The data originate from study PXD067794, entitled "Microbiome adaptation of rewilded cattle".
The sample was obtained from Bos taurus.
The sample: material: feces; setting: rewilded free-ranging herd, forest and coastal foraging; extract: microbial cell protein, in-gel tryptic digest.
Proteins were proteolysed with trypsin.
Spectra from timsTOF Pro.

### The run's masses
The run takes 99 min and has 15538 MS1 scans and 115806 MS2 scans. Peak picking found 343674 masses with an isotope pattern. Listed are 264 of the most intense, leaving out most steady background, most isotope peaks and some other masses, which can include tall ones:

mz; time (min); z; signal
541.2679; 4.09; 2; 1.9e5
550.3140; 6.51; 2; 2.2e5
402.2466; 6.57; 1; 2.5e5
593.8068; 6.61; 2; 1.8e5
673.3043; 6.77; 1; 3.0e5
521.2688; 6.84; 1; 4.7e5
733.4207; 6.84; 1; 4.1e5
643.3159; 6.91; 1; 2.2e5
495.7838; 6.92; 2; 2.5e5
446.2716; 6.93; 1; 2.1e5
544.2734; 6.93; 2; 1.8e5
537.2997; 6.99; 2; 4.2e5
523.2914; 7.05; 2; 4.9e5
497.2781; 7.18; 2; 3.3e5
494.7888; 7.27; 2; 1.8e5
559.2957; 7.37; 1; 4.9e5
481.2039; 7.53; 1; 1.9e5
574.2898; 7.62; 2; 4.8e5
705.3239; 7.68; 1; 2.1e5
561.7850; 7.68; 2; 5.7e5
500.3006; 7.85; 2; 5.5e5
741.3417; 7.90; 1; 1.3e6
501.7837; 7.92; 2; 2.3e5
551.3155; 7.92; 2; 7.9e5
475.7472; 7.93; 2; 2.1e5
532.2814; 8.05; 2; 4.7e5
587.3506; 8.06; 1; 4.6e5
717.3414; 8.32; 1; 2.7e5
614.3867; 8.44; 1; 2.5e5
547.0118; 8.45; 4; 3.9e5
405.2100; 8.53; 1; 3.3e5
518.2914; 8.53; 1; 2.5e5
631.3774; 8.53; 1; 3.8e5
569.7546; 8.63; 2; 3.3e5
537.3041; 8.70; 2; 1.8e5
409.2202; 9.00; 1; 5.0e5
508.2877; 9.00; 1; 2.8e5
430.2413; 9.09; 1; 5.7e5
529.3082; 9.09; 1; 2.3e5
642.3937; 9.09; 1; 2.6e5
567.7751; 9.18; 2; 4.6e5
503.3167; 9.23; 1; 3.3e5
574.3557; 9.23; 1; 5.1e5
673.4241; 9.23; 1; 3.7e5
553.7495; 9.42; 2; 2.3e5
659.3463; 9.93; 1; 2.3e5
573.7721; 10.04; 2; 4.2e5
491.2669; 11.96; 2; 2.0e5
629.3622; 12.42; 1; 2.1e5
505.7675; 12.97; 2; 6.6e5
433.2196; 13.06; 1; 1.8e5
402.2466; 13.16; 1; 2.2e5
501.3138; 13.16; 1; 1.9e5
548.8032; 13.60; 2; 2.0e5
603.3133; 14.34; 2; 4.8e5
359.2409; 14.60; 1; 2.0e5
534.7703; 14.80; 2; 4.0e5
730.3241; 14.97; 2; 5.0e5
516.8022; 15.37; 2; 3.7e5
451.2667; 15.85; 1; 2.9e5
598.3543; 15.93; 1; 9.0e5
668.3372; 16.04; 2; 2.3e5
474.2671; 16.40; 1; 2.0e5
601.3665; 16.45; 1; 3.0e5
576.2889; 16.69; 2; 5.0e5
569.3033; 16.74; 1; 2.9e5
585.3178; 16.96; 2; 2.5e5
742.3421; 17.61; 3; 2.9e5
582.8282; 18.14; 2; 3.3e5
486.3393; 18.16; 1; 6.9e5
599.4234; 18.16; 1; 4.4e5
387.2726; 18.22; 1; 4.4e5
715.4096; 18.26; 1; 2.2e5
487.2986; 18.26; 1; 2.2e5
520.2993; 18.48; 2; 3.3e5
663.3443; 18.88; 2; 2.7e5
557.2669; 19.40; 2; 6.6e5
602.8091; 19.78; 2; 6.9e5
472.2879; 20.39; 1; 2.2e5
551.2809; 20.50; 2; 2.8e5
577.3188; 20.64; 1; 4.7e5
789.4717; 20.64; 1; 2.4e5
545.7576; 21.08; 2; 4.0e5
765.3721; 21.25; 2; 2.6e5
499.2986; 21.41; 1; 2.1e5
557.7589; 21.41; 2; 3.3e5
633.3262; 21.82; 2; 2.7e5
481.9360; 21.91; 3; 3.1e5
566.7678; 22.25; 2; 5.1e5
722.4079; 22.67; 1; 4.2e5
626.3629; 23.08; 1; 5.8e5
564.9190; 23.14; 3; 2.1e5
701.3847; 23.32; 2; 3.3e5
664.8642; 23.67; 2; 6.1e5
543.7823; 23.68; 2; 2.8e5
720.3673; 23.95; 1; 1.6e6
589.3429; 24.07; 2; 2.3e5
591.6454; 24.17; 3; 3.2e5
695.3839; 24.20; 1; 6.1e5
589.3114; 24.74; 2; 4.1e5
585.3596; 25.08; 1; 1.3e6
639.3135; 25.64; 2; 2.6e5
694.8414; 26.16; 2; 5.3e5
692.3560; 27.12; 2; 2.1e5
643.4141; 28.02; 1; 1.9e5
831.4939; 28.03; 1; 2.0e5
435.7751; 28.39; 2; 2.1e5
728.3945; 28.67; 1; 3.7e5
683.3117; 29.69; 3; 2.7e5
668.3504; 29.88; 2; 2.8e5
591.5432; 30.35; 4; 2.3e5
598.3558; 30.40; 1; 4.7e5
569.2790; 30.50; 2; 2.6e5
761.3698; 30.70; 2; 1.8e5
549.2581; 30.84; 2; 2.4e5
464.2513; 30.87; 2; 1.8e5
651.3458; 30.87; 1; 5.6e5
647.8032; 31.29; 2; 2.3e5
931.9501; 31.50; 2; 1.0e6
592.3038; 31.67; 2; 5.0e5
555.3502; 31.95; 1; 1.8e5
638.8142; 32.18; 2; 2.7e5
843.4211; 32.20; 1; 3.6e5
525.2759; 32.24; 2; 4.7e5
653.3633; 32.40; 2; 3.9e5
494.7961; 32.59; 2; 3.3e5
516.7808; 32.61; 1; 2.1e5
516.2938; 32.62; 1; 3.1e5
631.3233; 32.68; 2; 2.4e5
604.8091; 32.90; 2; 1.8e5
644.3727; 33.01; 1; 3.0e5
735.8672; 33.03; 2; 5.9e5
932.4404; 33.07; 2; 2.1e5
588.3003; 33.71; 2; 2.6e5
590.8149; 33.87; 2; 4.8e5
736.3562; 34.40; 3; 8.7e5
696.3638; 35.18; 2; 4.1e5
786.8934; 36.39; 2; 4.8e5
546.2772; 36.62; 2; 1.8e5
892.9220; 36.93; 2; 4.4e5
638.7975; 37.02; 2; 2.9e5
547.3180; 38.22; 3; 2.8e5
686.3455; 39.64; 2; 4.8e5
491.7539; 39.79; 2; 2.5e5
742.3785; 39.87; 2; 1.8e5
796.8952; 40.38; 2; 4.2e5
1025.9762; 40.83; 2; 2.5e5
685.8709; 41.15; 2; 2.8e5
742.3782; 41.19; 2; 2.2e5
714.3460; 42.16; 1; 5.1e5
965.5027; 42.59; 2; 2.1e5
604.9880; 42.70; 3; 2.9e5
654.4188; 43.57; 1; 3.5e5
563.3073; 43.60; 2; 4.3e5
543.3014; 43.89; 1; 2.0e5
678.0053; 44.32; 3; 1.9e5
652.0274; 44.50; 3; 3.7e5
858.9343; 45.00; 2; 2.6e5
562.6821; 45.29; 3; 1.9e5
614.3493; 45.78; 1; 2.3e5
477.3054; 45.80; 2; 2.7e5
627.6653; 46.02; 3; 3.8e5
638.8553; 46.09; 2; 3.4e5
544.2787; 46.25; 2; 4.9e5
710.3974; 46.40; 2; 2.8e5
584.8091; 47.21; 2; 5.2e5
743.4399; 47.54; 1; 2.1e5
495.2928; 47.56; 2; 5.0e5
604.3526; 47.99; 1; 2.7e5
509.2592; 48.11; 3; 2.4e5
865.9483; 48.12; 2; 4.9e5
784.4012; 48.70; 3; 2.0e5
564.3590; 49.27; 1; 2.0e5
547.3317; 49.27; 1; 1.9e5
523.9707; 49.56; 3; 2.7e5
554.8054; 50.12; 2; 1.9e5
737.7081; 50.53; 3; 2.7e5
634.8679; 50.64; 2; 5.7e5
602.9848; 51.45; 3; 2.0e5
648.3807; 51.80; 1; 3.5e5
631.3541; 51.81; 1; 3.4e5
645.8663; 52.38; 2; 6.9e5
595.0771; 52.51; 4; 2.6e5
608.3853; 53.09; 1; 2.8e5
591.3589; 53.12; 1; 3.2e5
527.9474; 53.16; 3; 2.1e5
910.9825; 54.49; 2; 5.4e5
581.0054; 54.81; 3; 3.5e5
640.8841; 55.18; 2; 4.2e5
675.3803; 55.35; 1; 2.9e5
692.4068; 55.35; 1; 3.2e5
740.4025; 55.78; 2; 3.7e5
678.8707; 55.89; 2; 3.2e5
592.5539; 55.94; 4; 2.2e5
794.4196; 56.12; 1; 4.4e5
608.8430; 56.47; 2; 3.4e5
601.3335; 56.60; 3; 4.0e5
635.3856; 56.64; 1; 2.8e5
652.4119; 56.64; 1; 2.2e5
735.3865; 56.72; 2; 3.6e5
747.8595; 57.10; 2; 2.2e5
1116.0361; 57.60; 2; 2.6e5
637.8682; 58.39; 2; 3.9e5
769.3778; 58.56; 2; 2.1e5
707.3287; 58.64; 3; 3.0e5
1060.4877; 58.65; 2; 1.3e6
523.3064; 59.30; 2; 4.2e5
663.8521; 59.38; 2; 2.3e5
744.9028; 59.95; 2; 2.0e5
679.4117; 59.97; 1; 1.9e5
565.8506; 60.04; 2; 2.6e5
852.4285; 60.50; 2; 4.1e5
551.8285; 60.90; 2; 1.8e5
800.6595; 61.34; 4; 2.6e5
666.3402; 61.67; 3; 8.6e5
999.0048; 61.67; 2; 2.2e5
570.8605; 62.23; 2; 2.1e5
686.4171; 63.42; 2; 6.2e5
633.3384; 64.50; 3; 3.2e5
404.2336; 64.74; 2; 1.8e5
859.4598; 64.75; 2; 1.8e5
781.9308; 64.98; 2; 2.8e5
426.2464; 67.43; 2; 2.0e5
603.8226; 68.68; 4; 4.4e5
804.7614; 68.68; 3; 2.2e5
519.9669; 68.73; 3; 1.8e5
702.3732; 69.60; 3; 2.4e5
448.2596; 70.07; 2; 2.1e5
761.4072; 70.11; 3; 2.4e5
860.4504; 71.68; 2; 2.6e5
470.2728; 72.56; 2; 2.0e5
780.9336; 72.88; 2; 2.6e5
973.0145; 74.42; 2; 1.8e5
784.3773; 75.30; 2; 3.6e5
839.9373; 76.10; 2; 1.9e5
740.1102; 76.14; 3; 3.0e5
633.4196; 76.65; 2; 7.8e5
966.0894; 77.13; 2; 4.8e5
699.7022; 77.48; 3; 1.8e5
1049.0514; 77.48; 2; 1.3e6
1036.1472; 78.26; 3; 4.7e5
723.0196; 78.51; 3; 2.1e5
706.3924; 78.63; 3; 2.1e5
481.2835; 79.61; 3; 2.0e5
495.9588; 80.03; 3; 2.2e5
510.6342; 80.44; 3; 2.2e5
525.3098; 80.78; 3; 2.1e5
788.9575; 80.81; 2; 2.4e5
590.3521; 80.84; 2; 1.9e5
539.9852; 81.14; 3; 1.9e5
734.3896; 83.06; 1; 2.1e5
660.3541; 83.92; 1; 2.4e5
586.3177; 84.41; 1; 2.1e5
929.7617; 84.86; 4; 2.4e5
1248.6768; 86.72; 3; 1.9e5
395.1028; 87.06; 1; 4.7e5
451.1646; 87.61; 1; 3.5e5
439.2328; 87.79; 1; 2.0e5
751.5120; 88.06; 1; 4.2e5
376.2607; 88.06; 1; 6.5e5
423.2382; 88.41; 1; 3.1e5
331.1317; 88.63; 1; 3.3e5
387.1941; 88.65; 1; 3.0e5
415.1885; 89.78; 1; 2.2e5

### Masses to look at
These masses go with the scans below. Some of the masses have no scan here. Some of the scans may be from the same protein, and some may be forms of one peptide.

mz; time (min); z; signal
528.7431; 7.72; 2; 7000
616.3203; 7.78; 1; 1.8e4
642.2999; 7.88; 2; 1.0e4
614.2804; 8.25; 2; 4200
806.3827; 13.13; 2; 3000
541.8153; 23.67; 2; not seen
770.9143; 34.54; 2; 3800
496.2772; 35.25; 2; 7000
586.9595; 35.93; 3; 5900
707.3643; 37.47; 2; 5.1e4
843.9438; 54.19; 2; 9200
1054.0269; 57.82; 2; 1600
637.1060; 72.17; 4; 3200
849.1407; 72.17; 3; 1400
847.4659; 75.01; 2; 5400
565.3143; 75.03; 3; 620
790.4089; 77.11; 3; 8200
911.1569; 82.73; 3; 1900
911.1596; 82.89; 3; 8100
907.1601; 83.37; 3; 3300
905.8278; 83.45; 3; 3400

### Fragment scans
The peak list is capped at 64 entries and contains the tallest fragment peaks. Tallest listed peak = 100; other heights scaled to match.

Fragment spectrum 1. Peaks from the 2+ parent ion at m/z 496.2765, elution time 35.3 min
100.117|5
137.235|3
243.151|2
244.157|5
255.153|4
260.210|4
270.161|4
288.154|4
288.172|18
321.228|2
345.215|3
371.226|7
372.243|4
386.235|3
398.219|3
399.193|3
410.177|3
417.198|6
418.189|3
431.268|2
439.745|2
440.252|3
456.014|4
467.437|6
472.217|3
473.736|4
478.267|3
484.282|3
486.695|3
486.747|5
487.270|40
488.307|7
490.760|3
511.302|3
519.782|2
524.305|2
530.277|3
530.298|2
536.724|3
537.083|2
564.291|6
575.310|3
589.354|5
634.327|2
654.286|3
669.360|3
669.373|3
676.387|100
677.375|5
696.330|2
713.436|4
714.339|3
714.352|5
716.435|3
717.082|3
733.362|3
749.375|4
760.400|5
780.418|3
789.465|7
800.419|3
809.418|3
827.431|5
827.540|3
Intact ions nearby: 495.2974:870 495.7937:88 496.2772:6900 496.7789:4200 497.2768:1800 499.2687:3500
Sequence: W(ox)ISTVELK
Estimated probability: 0.90
Protein: Polymeric immunoglobulin receptor (PIGR, P81265)
What each peak is:
internal STV 288.15
a2 288.17
y3-H2O 371.23
y7-H2O^2+ 386.24
internal STVE 417.20
parent-H2O^2+ 487.27
y4 488.31
y5 589.35
y6 676.39
b6-H2O 714.35
y7 789.47
b7-H2O 827.43

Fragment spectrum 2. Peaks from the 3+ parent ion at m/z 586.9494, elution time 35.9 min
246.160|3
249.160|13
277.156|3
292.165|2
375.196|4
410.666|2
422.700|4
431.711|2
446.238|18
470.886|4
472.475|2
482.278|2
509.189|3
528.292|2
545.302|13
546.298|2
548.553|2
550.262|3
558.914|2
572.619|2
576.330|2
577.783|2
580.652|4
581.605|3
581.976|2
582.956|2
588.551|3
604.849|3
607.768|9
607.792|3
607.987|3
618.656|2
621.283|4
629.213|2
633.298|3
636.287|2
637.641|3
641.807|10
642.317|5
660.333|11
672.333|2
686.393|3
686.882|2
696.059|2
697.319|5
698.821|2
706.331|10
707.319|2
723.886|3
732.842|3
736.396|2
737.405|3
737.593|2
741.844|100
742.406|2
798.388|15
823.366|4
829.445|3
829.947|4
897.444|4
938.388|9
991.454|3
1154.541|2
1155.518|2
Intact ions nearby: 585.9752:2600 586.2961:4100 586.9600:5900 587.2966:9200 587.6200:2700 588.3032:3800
Sequence: YLAEKYEW(ox)DVAEAR
Estimated probability: 0.90
Protein: Elongation factor 2 (EEF2, Q3SYU2)
What each peak is:
y2 246.16
a2 249.16
b2 277.16
internal KY 292.17
y3 375.20
y7-H2O^2+ 422.70
y7^2+ 431.71
y4 446.24
y5 545.30
b8^2+ 550.26
b9^2+ 607.77
y10-NH3^2+ 633.30
y10^2+ 641.81
y6-H2O 642.32
y6 660.33
y11-H2O^2+ 697.32
y11^2+ 706.33
y12-H2O^2+ 732.84
y12^2+ 741.84
y13^2+ 798.39
b7 897.44
y8 991.45

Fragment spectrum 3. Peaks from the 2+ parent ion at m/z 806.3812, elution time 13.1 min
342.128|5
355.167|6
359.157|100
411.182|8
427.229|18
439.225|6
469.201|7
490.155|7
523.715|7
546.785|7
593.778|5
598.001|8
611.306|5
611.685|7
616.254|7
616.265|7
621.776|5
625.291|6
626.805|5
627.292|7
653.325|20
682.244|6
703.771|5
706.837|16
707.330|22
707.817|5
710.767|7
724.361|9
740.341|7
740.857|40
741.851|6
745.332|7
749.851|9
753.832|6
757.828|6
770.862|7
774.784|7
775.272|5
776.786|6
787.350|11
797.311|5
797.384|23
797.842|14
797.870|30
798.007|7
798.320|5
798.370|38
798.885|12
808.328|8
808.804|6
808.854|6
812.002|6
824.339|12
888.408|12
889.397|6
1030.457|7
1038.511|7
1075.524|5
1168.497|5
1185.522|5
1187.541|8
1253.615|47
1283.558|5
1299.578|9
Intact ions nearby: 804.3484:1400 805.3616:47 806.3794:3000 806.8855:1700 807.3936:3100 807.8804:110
Sequence: AQLGGPEAGKSEQPEN
Estimated probability: 0.99
Protein: Heat shock protein beta-1 (HSPB1, Q3T149)
What each peak is:
y3-NH3 342.13
y3 359.16
b5 427.23
y4-H2O 469.20
y5 616.25
y12^2+ 621.78
b7 653.33
y14^2+ 706.84
b8-NH3 707.33
b8 724.36
y15^2+ 770.86
parent-H2O^2+ 797.38
parent-NH3^2+ 797.87
parent-NH3^2+ M+1 798.37
y8 888.41
y11-NH3 1168.50
y11 1185.52
b13 1253.62
y13 1299.58

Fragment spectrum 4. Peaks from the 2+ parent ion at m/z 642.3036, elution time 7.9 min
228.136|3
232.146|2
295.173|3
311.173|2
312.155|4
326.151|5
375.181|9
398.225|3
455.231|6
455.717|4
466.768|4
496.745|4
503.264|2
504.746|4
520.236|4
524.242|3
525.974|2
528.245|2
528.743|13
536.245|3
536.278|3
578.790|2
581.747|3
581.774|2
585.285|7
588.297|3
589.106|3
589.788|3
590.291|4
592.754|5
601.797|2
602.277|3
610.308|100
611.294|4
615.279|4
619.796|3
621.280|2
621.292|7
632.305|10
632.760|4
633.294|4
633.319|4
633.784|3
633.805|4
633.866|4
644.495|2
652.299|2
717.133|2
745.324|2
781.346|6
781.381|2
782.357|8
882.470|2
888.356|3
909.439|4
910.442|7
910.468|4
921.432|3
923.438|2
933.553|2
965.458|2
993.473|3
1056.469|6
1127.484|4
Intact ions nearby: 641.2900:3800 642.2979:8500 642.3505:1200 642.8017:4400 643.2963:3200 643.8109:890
Sequence: (cam)-GLM(ox)KEQYEGR
Estimated probability: 0.80
Protein: a variant or close relative of Polymeric immunoglobulin receptor (PIGR, P81265), if the peptide is right
What each peak is:
b2 228.14
b3-CH4SO 311.17
y7^2+ 455.23
y8-CH4SO^2+ 496.75
b4 503.26
y8-NH3^2+ 520.24
y4 524.24
y8^2+ 528.74
y9^2+ 585.29
parent-CH4SO^2+ 610.31
b5-NH3 615.28
b5 632.31
parent-H2O^2+ 633.29
parent-NH3^2+ 633.78
y5 652.30
y6 781.35
y7 909.44
b7 923.44
y8 1056.47

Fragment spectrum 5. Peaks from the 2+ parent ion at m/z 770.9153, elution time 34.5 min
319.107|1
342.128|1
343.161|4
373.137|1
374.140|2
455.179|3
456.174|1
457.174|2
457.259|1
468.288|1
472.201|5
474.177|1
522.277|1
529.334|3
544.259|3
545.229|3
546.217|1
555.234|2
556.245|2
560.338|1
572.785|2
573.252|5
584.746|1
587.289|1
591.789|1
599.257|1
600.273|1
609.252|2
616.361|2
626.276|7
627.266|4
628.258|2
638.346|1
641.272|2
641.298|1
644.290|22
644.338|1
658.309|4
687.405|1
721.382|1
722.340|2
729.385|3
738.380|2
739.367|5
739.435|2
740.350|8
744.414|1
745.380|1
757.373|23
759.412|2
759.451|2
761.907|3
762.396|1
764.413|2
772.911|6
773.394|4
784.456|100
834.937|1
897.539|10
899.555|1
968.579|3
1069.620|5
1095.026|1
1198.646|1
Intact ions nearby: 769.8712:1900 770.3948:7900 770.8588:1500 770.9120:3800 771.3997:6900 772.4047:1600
Sequence: VNEETAIPASPSVVK
Estimated probability: 0.99
Protein: Polymeric immunoglobulin receptor (PIGR, P81265)
What each peak is:
b3 343.16
internal NEE 373.14
b4-NH3 455.18
b4 472.20
y5 529.33
b5-H2O 555.23
b5 573.25
y6 616.36
b6-H2O 626.28
b6-NH3 627.27
b6 644.29
y7 687.41
y14^2+ 721.38
b7-H2O 739.37
b7-NH3 740.35
b7 757.37
parent-H2O^2+ 761.91
parent-NH3^2+ 762.40
y8 784.46
y9 897.54
y10 968.58
y11 1069.62

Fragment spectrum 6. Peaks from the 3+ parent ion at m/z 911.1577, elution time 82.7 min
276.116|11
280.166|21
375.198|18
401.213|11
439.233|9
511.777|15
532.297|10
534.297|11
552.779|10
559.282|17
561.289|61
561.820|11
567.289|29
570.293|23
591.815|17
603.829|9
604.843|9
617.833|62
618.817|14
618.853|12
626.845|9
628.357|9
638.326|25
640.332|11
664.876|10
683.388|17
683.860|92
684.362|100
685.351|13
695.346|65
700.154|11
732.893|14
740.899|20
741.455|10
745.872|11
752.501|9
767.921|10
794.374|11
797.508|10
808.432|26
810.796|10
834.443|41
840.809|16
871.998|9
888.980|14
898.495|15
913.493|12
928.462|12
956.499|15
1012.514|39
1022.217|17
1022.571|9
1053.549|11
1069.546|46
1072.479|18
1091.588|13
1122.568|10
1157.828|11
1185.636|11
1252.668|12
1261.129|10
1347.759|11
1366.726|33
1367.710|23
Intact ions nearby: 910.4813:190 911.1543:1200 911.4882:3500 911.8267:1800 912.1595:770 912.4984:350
Sequence: APPW(ox)VPAVGFTLLPSLGGFLGAQYTR
Estimated probability: 0.30
Protein: Translocator protein (TSPO, P30535), if the peptide is right
What each peak is:
y3 439.23
b5 567.29
y11^2+ 591.82
y5 638.33
y13^2+ 683.86
y13^2+ M+1 684.36
y6 695.35
y7 808.43
b8 834.44
y9 1012.51
y10 1069.55
b12 1252.67
b13-H2O 1347.76
y13 1366.73

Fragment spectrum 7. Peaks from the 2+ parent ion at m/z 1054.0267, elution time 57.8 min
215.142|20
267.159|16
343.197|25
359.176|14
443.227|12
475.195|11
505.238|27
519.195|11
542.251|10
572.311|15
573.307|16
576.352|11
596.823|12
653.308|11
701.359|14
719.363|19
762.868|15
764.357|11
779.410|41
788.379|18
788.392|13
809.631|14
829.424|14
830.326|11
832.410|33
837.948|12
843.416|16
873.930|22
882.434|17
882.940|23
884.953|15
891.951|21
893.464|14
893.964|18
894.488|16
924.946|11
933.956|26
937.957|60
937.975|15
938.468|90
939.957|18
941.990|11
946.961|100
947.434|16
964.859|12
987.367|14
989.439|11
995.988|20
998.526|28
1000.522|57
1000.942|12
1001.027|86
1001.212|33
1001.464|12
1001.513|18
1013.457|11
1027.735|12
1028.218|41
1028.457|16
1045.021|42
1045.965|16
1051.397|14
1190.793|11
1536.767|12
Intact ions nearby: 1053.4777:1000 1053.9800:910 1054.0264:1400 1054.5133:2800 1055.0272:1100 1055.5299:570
Sequence: not identified

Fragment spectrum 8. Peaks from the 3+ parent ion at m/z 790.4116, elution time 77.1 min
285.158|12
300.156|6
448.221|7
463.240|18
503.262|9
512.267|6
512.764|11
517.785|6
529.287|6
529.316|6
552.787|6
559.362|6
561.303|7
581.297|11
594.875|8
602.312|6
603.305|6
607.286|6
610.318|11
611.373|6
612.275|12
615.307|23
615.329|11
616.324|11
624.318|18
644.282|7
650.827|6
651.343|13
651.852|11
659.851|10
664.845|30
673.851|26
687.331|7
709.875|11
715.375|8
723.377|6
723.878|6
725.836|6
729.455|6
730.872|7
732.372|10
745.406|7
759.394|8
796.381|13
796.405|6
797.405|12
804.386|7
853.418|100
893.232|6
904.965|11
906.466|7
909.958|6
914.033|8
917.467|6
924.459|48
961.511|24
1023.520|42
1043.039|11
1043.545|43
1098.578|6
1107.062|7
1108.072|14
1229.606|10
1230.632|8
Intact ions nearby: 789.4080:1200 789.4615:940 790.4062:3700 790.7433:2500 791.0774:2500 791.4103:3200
Sequence: GVQYLNEIKDSVVAGFQW(ox)ATK
Estimated probability: 0.65
Protein: Elongation factor 2 (EEF2, Q3SYU2), if the peptide is right
What each peak is:
b3 285.16
b4 448.22
y4-H2O 503.26
y9^2+ 512.27
y10-H2O^2+ 552.79
b5 561.30
b11-H2O^2+ 615.31
b11^2+ 624.32
b12-H2O^2+ 664.85
b12^2+ 673.85
b13^2+ 723.38
b13^2+ M+1 723.88
y6 796.41
b7 804.39
y7 853.42
y16^2+ 904.97
b8 917.47
y8 924.46
y17^2+ 961.51
y9 1023.52
y18^2+ 1043.04
y19^2+ 1107.06
b11-H2O 1229.61

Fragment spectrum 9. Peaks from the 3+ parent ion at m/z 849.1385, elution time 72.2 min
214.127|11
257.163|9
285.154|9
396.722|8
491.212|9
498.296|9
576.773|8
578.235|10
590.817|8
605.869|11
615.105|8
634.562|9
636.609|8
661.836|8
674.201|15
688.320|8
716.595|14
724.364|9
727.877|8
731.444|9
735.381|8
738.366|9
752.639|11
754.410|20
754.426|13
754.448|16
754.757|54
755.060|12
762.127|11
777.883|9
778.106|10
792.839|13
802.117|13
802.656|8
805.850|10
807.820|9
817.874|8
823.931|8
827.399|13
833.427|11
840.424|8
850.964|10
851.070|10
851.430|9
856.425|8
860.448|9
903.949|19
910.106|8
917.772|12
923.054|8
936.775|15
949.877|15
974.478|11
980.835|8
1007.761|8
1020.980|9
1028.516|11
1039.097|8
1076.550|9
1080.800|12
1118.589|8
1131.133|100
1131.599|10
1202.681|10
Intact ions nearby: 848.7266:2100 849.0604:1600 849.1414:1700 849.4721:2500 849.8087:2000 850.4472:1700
Sequence: AAAAPSSFQLLYDLKLPVEDKIR
Estimated probability: 0.60
Protein: C-1-tetrahydrofolate synthase, cytoplasmic (MTHFD1, A4FUD0), if the peptide is right
What each peak is:
y4-H2O^2+ 257.16
b4 285.15
y10^2+ 605.87
y20^3+ 778.11
y17^2+ 1039.10
y19^2+ 1131.13

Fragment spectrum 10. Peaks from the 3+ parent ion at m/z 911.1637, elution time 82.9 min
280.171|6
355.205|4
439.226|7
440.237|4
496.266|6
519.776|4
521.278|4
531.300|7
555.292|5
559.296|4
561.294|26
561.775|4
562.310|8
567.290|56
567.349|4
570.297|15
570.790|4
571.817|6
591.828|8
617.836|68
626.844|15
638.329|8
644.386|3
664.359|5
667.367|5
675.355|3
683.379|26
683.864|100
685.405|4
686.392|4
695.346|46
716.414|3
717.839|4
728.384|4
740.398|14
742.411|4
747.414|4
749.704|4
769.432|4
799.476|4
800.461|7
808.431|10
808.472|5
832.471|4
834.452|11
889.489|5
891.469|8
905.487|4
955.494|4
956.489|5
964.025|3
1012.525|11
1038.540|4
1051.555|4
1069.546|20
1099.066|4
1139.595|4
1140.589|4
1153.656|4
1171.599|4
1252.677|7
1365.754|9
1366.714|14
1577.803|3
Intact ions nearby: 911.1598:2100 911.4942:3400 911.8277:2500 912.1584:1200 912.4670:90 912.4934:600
Sequence: APPW(ox)VPAVGFTLLPSLGGFLGAQYTR
Estimated probability: 0.60
Competing matches: APPWVP(ox)AVGFTLLPSLGGFLGAQYTR (prob. 0.05)
The doubt is over which residue is modified.
Protein: Translocator protein (TSPO, P30535), if the peptide is right
What each peak is, assuming the first:
y3 439.23
b5 567.29
y11^2+ 591.83
y5 638.33
b6 664.36
y13-NH3^2+ 675.36
y13^2+ 683.86
y6 695.35
y14^2+ 740.40
y7 808.43
b8 834.45
b9 891.47
parent-NH3^3+ 905.49
y8 955.49
y9 1012.53
b10 1038.54
y10 1069.55
b11 1139.60
b11 M+1 1140.59
b12 1252.68
b13 1365.75
y13 1366.71

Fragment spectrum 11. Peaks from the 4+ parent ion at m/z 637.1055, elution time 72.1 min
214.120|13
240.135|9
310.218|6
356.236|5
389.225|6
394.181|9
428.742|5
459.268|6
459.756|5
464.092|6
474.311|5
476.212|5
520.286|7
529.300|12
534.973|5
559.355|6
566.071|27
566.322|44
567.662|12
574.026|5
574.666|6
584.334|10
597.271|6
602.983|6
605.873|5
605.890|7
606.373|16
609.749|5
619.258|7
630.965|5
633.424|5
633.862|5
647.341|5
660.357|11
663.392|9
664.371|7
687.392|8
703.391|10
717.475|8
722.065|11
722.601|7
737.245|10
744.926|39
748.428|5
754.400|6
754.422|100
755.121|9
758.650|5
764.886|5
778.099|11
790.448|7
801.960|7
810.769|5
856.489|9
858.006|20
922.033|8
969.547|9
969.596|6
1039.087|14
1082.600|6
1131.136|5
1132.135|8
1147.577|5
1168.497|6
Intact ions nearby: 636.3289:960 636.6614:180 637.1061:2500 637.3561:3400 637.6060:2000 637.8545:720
Sequence: AAAAPSSFQLLYDLKLPVEDKIR
Estimated probability: 0.99
Protein: C-1-tetrahydrofolate synthase, cytoplasmic (MTHFD1, A4FUD0)
What each peak is:
b3 214.12
internal AAP 240.14
y7^2+ 428.74
y10^2+ 605.87
y5 660.36
y11^2+ 663.39
y18^3+ 722.07
y12^2+ 744.93
y19^3+ 754.42
y20^3+ 778.10
y7 856.49
y14^2+ 858.01
y15^2+ 922.03
y17^2+ 1039.09
y18^2+ 1082.60
y19^2+ 1131.14

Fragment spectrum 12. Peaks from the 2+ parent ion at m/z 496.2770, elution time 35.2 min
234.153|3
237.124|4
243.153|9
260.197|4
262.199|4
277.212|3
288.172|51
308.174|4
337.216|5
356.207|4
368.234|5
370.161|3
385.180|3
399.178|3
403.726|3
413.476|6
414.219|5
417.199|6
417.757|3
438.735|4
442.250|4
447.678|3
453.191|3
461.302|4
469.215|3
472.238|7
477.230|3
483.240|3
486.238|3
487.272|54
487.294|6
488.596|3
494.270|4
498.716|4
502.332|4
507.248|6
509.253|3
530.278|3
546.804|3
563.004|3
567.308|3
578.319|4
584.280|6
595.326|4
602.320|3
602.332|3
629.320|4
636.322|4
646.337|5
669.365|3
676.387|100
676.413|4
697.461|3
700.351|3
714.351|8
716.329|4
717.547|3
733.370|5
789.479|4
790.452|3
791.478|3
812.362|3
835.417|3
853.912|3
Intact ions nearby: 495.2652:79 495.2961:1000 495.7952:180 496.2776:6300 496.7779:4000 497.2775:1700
Sequence: not identified

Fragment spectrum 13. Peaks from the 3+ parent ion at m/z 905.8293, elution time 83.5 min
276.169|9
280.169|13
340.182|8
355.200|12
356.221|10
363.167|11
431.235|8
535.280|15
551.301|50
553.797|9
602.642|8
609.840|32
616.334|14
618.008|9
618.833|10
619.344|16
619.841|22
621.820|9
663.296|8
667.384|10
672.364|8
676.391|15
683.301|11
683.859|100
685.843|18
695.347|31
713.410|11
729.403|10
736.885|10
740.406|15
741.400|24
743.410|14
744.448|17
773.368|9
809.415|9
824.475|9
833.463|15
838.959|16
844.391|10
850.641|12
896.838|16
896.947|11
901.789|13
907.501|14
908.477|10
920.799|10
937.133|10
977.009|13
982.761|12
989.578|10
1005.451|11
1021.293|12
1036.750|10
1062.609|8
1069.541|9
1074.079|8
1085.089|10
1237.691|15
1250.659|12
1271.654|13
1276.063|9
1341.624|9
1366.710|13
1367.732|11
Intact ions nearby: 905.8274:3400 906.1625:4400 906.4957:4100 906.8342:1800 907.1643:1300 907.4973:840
Sequence: APPWVPAVGFTLLPSLGGFLGAQYTR
Estimated probability: 0.60
Protein: Translocator protein (TSPO, P30535), if the peptide is right
What each peak is:
y2 276.17
internal PSLG 355.20
internal AQY 363.17
y10^2+ 535.28
b5 551.30
y13^2+ 683.86
y6 695.35
y14^2+ 740.41
y16-NH3^2+ 838.96
y10 1069.54
y21-H2O^2+ 1074.08
y13 1366.71

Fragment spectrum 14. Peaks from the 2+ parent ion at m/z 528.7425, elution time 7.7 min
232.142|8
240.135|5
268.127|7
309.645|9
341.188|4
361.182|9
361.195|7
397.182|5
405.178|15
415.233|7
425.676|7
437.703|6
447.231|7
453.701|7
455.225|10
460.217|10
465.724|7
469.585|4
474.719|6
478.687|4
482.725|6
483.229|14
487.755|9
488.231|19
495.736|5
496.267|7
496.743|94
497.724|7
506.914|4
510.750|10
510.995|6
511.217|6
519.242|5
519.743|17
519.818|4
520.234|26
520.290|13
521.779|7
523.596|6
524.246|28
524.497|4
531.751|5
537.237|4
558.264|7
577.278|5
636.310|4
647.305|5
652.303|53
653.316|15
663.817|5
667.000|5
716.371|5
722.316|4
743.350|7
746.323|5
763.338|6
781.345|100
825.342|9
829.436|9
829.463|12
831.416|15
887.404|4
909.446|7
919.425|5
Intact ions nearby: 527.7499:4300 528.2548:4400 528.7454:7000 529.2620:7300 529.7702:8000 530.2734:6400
Sequence: M(ox)KEQYEGR
Estimated probability: 0.99
Protein: a variant or close relative of Polymeric immunoglobulin receptor (PIGR, P81265)
What each peak is:
y2 232.14
y3 361.18
b3 405.18
y7^2+ 455.23
parent-CH4SO^2+ 496.74
parent-H2O^2+ 519.74
parent-NH3^2+ 520.23
y4 524.25
y5 652.30
y6-H2O 763.34
y6 781.35
b6 825.34
y7 909.45

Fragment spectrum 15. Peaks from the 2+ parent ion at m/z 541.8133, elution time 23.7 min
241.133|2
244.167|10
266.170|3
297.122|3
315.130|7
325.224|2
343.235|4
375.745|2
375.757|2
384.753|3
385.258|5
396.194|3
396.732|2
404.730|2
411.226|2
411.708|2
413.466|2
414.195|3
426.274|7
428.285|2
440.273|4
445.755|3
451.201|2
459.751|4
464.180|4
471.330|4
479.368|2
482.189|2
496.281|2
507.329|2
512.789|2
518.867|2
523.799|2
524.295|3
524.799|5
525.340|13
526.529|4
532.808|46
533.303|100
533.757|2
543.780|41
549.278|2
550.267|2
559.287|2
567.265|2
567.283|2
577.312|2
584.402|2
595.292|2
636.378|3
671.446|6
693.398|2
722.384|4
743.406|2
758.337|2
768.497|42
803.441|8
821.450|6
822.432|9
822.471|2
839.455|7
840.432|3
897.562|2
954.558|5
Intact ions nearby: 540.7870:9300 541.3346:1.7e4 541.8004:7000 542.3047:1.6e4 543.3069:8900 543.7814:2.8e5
Sequence: QGEPSLKVPK
Estimated probability: 0.99
Protein: Polymeric immunoglobulin receptor (PIGR, P81265)
What each peak is:
y2 244.17
b3-H2O 297.12
b3 315.13
y3-H2O 325.22
y3 343.24
y7-H2O^2+ 375.75
y7^2+ 384.75
b8-H2O^2+ 411.23
internal PSLK 426.27
internal SLKV 428.29
y8-H2O^2+ 440.27
b9-H2O^2+ 459.75
y4 471.33
b5-NH3 482.19
internal PSLKV 525.34
parent-H2O^2+ 532.81
parent-NH3^2+ 533.30
y6 671.45
b7-H2O 722.38
y7 768.50
b8-H2O 821.45
b8-NH3 822.43
b8 839.46
y9 954.56

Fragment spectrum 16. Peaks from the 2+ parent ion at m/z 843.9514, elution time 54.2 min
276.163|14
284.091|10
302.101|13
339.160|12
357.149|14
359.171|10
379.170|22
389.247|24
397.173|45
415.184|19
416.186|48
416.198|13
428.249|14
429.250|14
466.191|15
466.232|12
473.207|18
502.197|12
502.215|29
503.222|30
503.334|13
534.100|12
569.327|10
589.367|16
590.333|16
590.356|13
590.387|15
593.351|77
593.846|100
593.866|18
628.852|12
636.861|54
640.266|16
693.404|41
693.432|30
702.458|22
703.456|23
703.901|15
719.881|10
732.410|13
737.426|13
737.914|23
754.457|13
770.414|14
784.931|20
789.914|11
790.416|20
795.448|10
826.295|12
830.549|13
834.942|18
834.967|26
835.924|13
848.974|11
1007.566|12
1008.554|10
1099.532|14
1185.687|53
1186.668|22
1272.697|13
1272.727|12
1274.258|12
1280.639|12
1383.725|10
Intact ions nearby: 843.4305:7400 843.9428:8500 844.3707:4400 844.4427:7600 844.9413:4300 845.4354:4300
Sequence: (ac)-GDSLSPEEKLSLITR
Estimated probability: 0.99
Protein: Tyrosine--tRNA ligase, cytoplasmic (YARS1, Q29465)
What each peak is:
y2 276.16
b3-H2O 284.09
b3 302.10
y3 389.25
b4-H2O 397.17
b4 415.18
b5 502.22
y5 589.37
y10^2+ 593.35
y11^2+ 636.86
y12^2+ 693.40
y6 702.46
y7 830.55
parent-H2O^2+ 834.94
y10 1185.69
y11 1272.73
b12-H2O 1280.64

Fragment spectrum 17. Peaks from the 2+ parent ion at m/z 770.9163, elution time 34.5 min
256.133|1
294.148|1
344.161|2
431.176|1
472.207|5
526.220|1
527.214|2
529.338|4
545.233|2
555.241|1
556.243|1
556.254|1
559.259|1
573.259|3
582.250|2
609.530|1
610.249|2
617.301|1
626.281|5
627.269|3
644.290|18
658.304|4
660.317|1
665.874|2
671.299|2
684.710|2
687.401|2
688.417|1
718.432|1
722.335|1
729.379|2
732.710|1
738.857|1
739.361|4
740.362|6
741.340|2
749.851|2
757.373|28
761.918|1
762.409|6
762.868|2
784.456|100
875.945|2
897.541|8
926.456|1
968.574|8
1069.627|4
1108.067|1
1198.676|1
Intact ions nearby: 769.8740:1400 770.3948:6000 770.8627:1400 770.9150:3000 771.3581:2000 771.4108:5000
The same precursor as scan 5 and at about the same time. Shared peaks include scan 5's b6, b7, y5, y7, y8, y9, y10 and y11.
Sequence: VNEETAIPASPSVVK
Estimated probability: 0.99
Protein: Polymeric immunoglobulin receptor (PIGR, P81265)
What each peak is:
internal EETA 431.18
b4 472.21
y5 529.34
b5-H2O 555.24
b5 573.26
b6-H2O 626.28
b6-NH3 627.27
b6 644.29
y7 687.40
a7 729.38
b7-H2O 739.36
b7 757.37
parent-H2O^2+ 761.92
parent-NH3^2+ 762.41
y8 784.46
y9 897.54
y10 968.57
y11 1069.63
y12 1198.68

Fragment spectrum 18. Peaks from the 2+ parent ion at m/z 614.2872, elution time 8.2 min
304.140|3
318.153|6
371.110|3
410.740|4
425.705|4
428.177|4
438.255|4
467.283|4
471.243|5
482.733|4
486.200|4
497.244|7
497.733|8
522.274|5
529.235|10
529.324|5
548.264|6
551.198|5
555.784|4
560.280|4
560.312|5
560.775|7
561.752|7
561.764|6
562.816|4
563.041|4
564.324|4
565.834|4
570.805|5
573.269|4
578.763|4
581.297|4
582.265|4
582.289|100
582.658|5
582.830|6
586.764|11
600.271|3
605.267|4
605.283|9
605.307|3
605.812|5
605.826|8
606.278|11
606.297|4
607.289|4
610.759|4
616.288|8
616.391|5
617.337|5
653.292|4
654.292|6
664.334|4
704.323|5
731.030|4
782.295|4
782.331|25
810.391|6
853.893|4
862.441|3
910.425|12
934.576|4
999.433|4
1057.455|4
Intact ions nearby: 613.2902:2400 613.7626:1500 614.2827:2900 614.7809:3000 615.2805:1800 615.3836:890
Sequence: GLM(ox)KEQ(deam)YEGR
Estimated probability: 0.98
Protein: a variant or close relative of Polymeric immunoglobulin receptor (PIGR, P81265)
What each peak is:
b3 318.15
y8^2+ 529.24
parent-CH4SO^2+ 582.29
parent-H2O^2+ 605.28
y5 653.29
b6 704.32
y6 782.33
y7 910.43
y8 1057.46

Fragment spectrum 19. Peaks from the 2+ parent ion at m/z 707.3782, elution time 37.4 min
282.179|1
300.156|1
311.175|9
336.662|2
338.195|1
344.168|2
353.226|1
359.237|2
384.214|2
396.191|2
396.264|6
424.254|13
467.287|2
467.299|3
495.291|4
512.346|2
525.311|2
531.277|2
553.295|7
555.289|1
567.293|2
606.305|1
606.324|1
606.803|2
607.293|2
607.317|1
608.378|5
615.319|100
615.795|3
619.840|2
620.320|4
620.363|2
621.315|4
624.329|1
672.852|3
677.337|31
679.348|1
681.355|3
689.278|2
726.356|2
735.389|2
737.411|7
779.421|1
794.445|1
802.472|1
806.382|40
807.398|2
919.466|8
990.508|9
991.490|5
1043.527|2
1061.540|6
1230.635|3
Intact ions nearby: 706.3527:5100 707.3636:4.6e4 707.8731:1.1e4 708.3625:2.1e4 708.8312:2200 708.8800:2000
Sequence: ALPAAAIEGPAYNR
Estimated probability: 0.99
Protein: Heat shock protein beta-1 (HSPB1, Q3T149)
What each peak is:
b3 282.18
internal IEG 300.16
internal PAAA 311.18
a5 396.26
b5 424.25
a6 467.30
b6 495.29
y10^2+ 531.28
y12-H2O^2+ 606.31
y12-NH3^2+ 606.80
b7 608.38
y12^2+ 615.32
y5 620.32
y6 677.34
b8 737.41
b9 794.45
y7 806.38
y8 919.47
y9 990.51
y10-H2O 1043.53
y10 1061.54

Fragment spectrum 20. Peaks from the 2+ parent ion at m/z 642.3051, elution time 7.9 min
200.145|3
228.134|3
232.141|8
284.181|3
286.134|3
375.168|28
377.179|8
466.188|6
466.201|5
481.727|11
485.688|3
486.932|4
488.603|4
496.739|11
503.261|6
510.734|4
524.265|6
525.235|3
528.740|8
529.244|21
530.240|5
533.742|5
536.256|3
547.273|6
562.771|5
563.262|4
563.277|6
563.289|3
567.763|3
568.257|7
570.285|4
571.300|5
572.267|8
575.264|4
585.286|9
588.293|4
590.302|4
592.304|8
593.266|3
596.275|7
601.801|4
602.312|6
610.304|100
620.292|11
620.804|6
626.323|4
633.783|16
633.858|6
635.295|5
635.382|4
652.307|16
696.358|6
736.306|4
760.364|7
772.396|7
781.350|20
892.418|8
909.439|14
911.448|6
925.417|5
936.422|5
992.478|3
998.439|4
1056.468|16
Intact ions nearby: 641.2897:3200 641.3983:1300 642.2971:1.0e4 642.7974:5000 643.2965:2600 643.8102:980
Relative to scan 14, the neutral mass is about 227.13 Da heavier. The peaks in common include that scan's y2, y5, y6 and y7.
Sequence: (cam)-GLM(ox)KEQYEGR
Estimated probability: 0.80
Protein: a variant or close relative of Polymeric immunoglobulin receptor (PIGR, P81265), if the peptide is right
What each peak is:
b2 228.13
y2 232.14
b3 375.17
y8-CH4SO^2+ 496.74
b4 503.26
y8^2+ 528.74
y9^2+ 585.29
parent-CH4SO^2+ 610.30
parent-NH3^2+ 633.78
y5 652.31
b6 760.36
y6 781.35
y7-NH3 892.42
y7 909.44
y8-CH4SO 992.48
y8 1056.47

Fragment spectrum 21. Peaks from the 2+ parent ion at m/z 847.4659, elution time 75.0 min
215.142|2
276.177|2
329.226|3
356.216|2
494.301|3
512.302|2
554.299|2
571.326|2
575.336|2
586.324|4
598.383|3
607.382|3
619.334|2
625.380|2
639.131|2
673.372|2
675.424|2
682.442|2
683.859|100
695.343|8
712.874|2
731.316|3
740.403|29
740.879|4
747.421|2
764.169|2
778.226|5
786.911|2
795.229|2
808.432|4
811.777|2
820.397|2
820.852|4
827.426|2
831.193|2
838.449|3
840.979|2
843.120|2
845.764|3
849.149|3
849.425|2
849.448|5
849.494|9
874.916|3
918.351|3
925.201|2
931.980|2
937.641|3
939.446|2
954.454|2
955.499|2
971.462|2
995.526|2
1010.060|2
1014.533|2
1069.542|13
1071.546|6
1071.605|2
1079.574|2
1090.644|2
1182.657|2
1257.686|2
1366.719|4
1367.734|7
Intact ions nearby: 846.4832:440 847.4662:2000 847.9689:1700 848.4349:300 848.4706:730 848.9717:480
Sequence: TLLPSLGGFLGAQYTR
Estimated probability: 0.90
Protein: Translocator protein (TSPO, P30535)
What each peak is:
b2 215.14
b5-H2O 494.30
b5 512.30
b6-H2O 607.38
b6 625.38
y13^2+ 683.86
y6 695.34
y14^2+ 740.40
y7 808.43
parent-H2O^2+ 838.45
y8 955.50
y10 1069.54
y13 1366.72

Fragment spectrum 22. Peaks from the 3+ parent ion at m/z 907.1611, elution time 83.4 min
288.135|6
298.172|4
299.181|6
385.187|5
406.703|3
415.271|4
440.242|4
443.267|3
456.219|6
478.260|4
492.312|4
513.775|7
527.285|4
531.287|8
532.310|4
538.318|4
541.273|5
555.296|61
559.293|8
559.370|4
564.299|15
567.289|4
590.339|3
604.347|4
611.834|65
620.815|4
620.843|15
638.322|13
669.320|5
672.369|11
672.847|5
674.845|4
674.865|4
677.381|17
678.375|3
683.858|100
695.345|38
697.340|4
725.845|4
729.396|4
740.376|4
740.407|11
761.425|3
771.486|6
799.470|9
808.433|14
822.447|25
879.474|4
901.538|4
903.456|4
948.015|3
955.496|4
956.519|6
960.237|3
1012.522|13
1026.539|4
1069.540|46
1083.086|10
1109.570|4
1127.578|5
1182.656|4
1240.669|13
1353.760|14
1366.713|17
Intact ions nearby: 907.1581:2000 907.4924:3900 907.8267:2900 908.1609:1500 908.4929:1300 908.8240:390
Relative to scan 21, this peptide measures about 1025.54 Da heavier. Recurring here: that scan's y6, y7, y8, y10, y13, y13^2+ and y14^2+. Moved by the same mass: scan 21's b2 to 1240.67 (b12 here).
Sequence: APPW(kyn)VPAVGFTLLPSLGGFLGAQYTR
Estimated probability: 0.85
Protein: Translocator protein (TSPO, P30535)
What each peak is:
internal PW(kyn) 288.14
internal PPW(kyn) 385.19
b4 456.22
y8^2+ 478.26
b5 555.30
y4 567.29
y5 638.32
y13-H2O^2+ 674.85
y13^2+ 683.86
y6 695.35
y14^2+ 740.41
y7 808.43
b8 822.45
b9 879.47
y8 955.50
y9 1012.52
b10 1026.54
y10 1069.54
y21^2+ 1083.09
b11-H2O 1109.57
b11 1127.58
b12 1240.67
b13 1353.76
y13 1366.71

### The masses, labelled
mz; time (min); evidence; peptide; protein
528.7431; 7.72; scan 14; M(ox)KEQYEGR; a variant or close relative of PIGR
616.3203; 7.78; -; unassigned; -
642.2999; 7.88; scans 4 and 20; (cam)-GLM(ox)KEQYEGR (uncertain); a variant or close relative of PIGR, if the peptide is right
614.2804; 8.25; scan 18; GLM(ox)KEQ(deam)YEGR; a variant or close relative of PIGR
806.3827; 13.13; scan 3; AQLGGPEAGKSEQPEN; HSPB1
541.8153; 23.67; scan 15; QGEPSLKVPK; PIGR
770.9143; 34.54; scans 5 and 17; VNEETAIPASPSVVK; PIGR
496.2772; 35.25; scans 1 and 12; W(ox)ISTVELK; PIGR
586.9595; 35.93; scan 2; YLAEKYEW(ox)DVAEAR; EEF2
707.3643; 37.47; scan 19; ALPAAAIEGPAYNR; HSPB1
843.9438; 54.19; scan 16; (ac)-GDSLSPEEKLSLITR; YARS1
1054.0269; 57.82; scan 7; unassigned; -
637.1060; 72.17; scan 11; AAAAPSSFQLLYDLKLPVEDKIR; MTHFD1
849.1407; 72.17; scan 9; AAAAPSSFQLLYDLKLPVEDKIR (uncertain); MTHFD1, if the peptide is right
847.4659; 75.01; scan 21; TLLPSLGGFLGAQYTR; TSPO
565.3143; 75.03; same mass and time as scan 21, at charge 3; TLLPSLGGFLGAQYTR; TSPO
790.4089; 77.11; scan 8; GVQYLNEIKDSVVAGFQW(ox)ATK (uncertain); EEF2, if the peptide is right
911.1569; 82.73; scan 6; APPW(ox)VPAVGFTLLPSLGGFLGAQYTR (only a guess); TSPO, if the peptide is right
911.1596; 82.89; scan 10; APPW(ox)VPAVGFTLLPSLGGFLGAQYTR (uncertain); TSPO, if the peptide is right
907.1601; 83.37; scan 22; APPW(kyn)VPAVGFTLLPSLGGFLGAQYTR; TSPO
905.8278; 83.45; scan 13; APPWVPAVGFTLLPSLGGFLGAQYTR (uncertain); TSPO, if the peptide is right

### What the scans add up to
- Scans 1, 5, 14, 15, 17 and 18: 5 peptides of Polymeric immunoglobulin receptor (PIGR, P81265) or of its close relatives. Scans 4 and 20 may belong here too.
- Scans 3 and 19: 2 peptides of Heat shock protein beta-1 (HSPB1, Q3T149). These scans cover residues 58-71 and 185-200 of its 201 residues.
- Scans 21 and 22: 2 peptides of Translocator protein (TSPO, P30535). These scans cover residues 2-27 of its 169 residues. Scans 6, 10 and 13 may belong here too.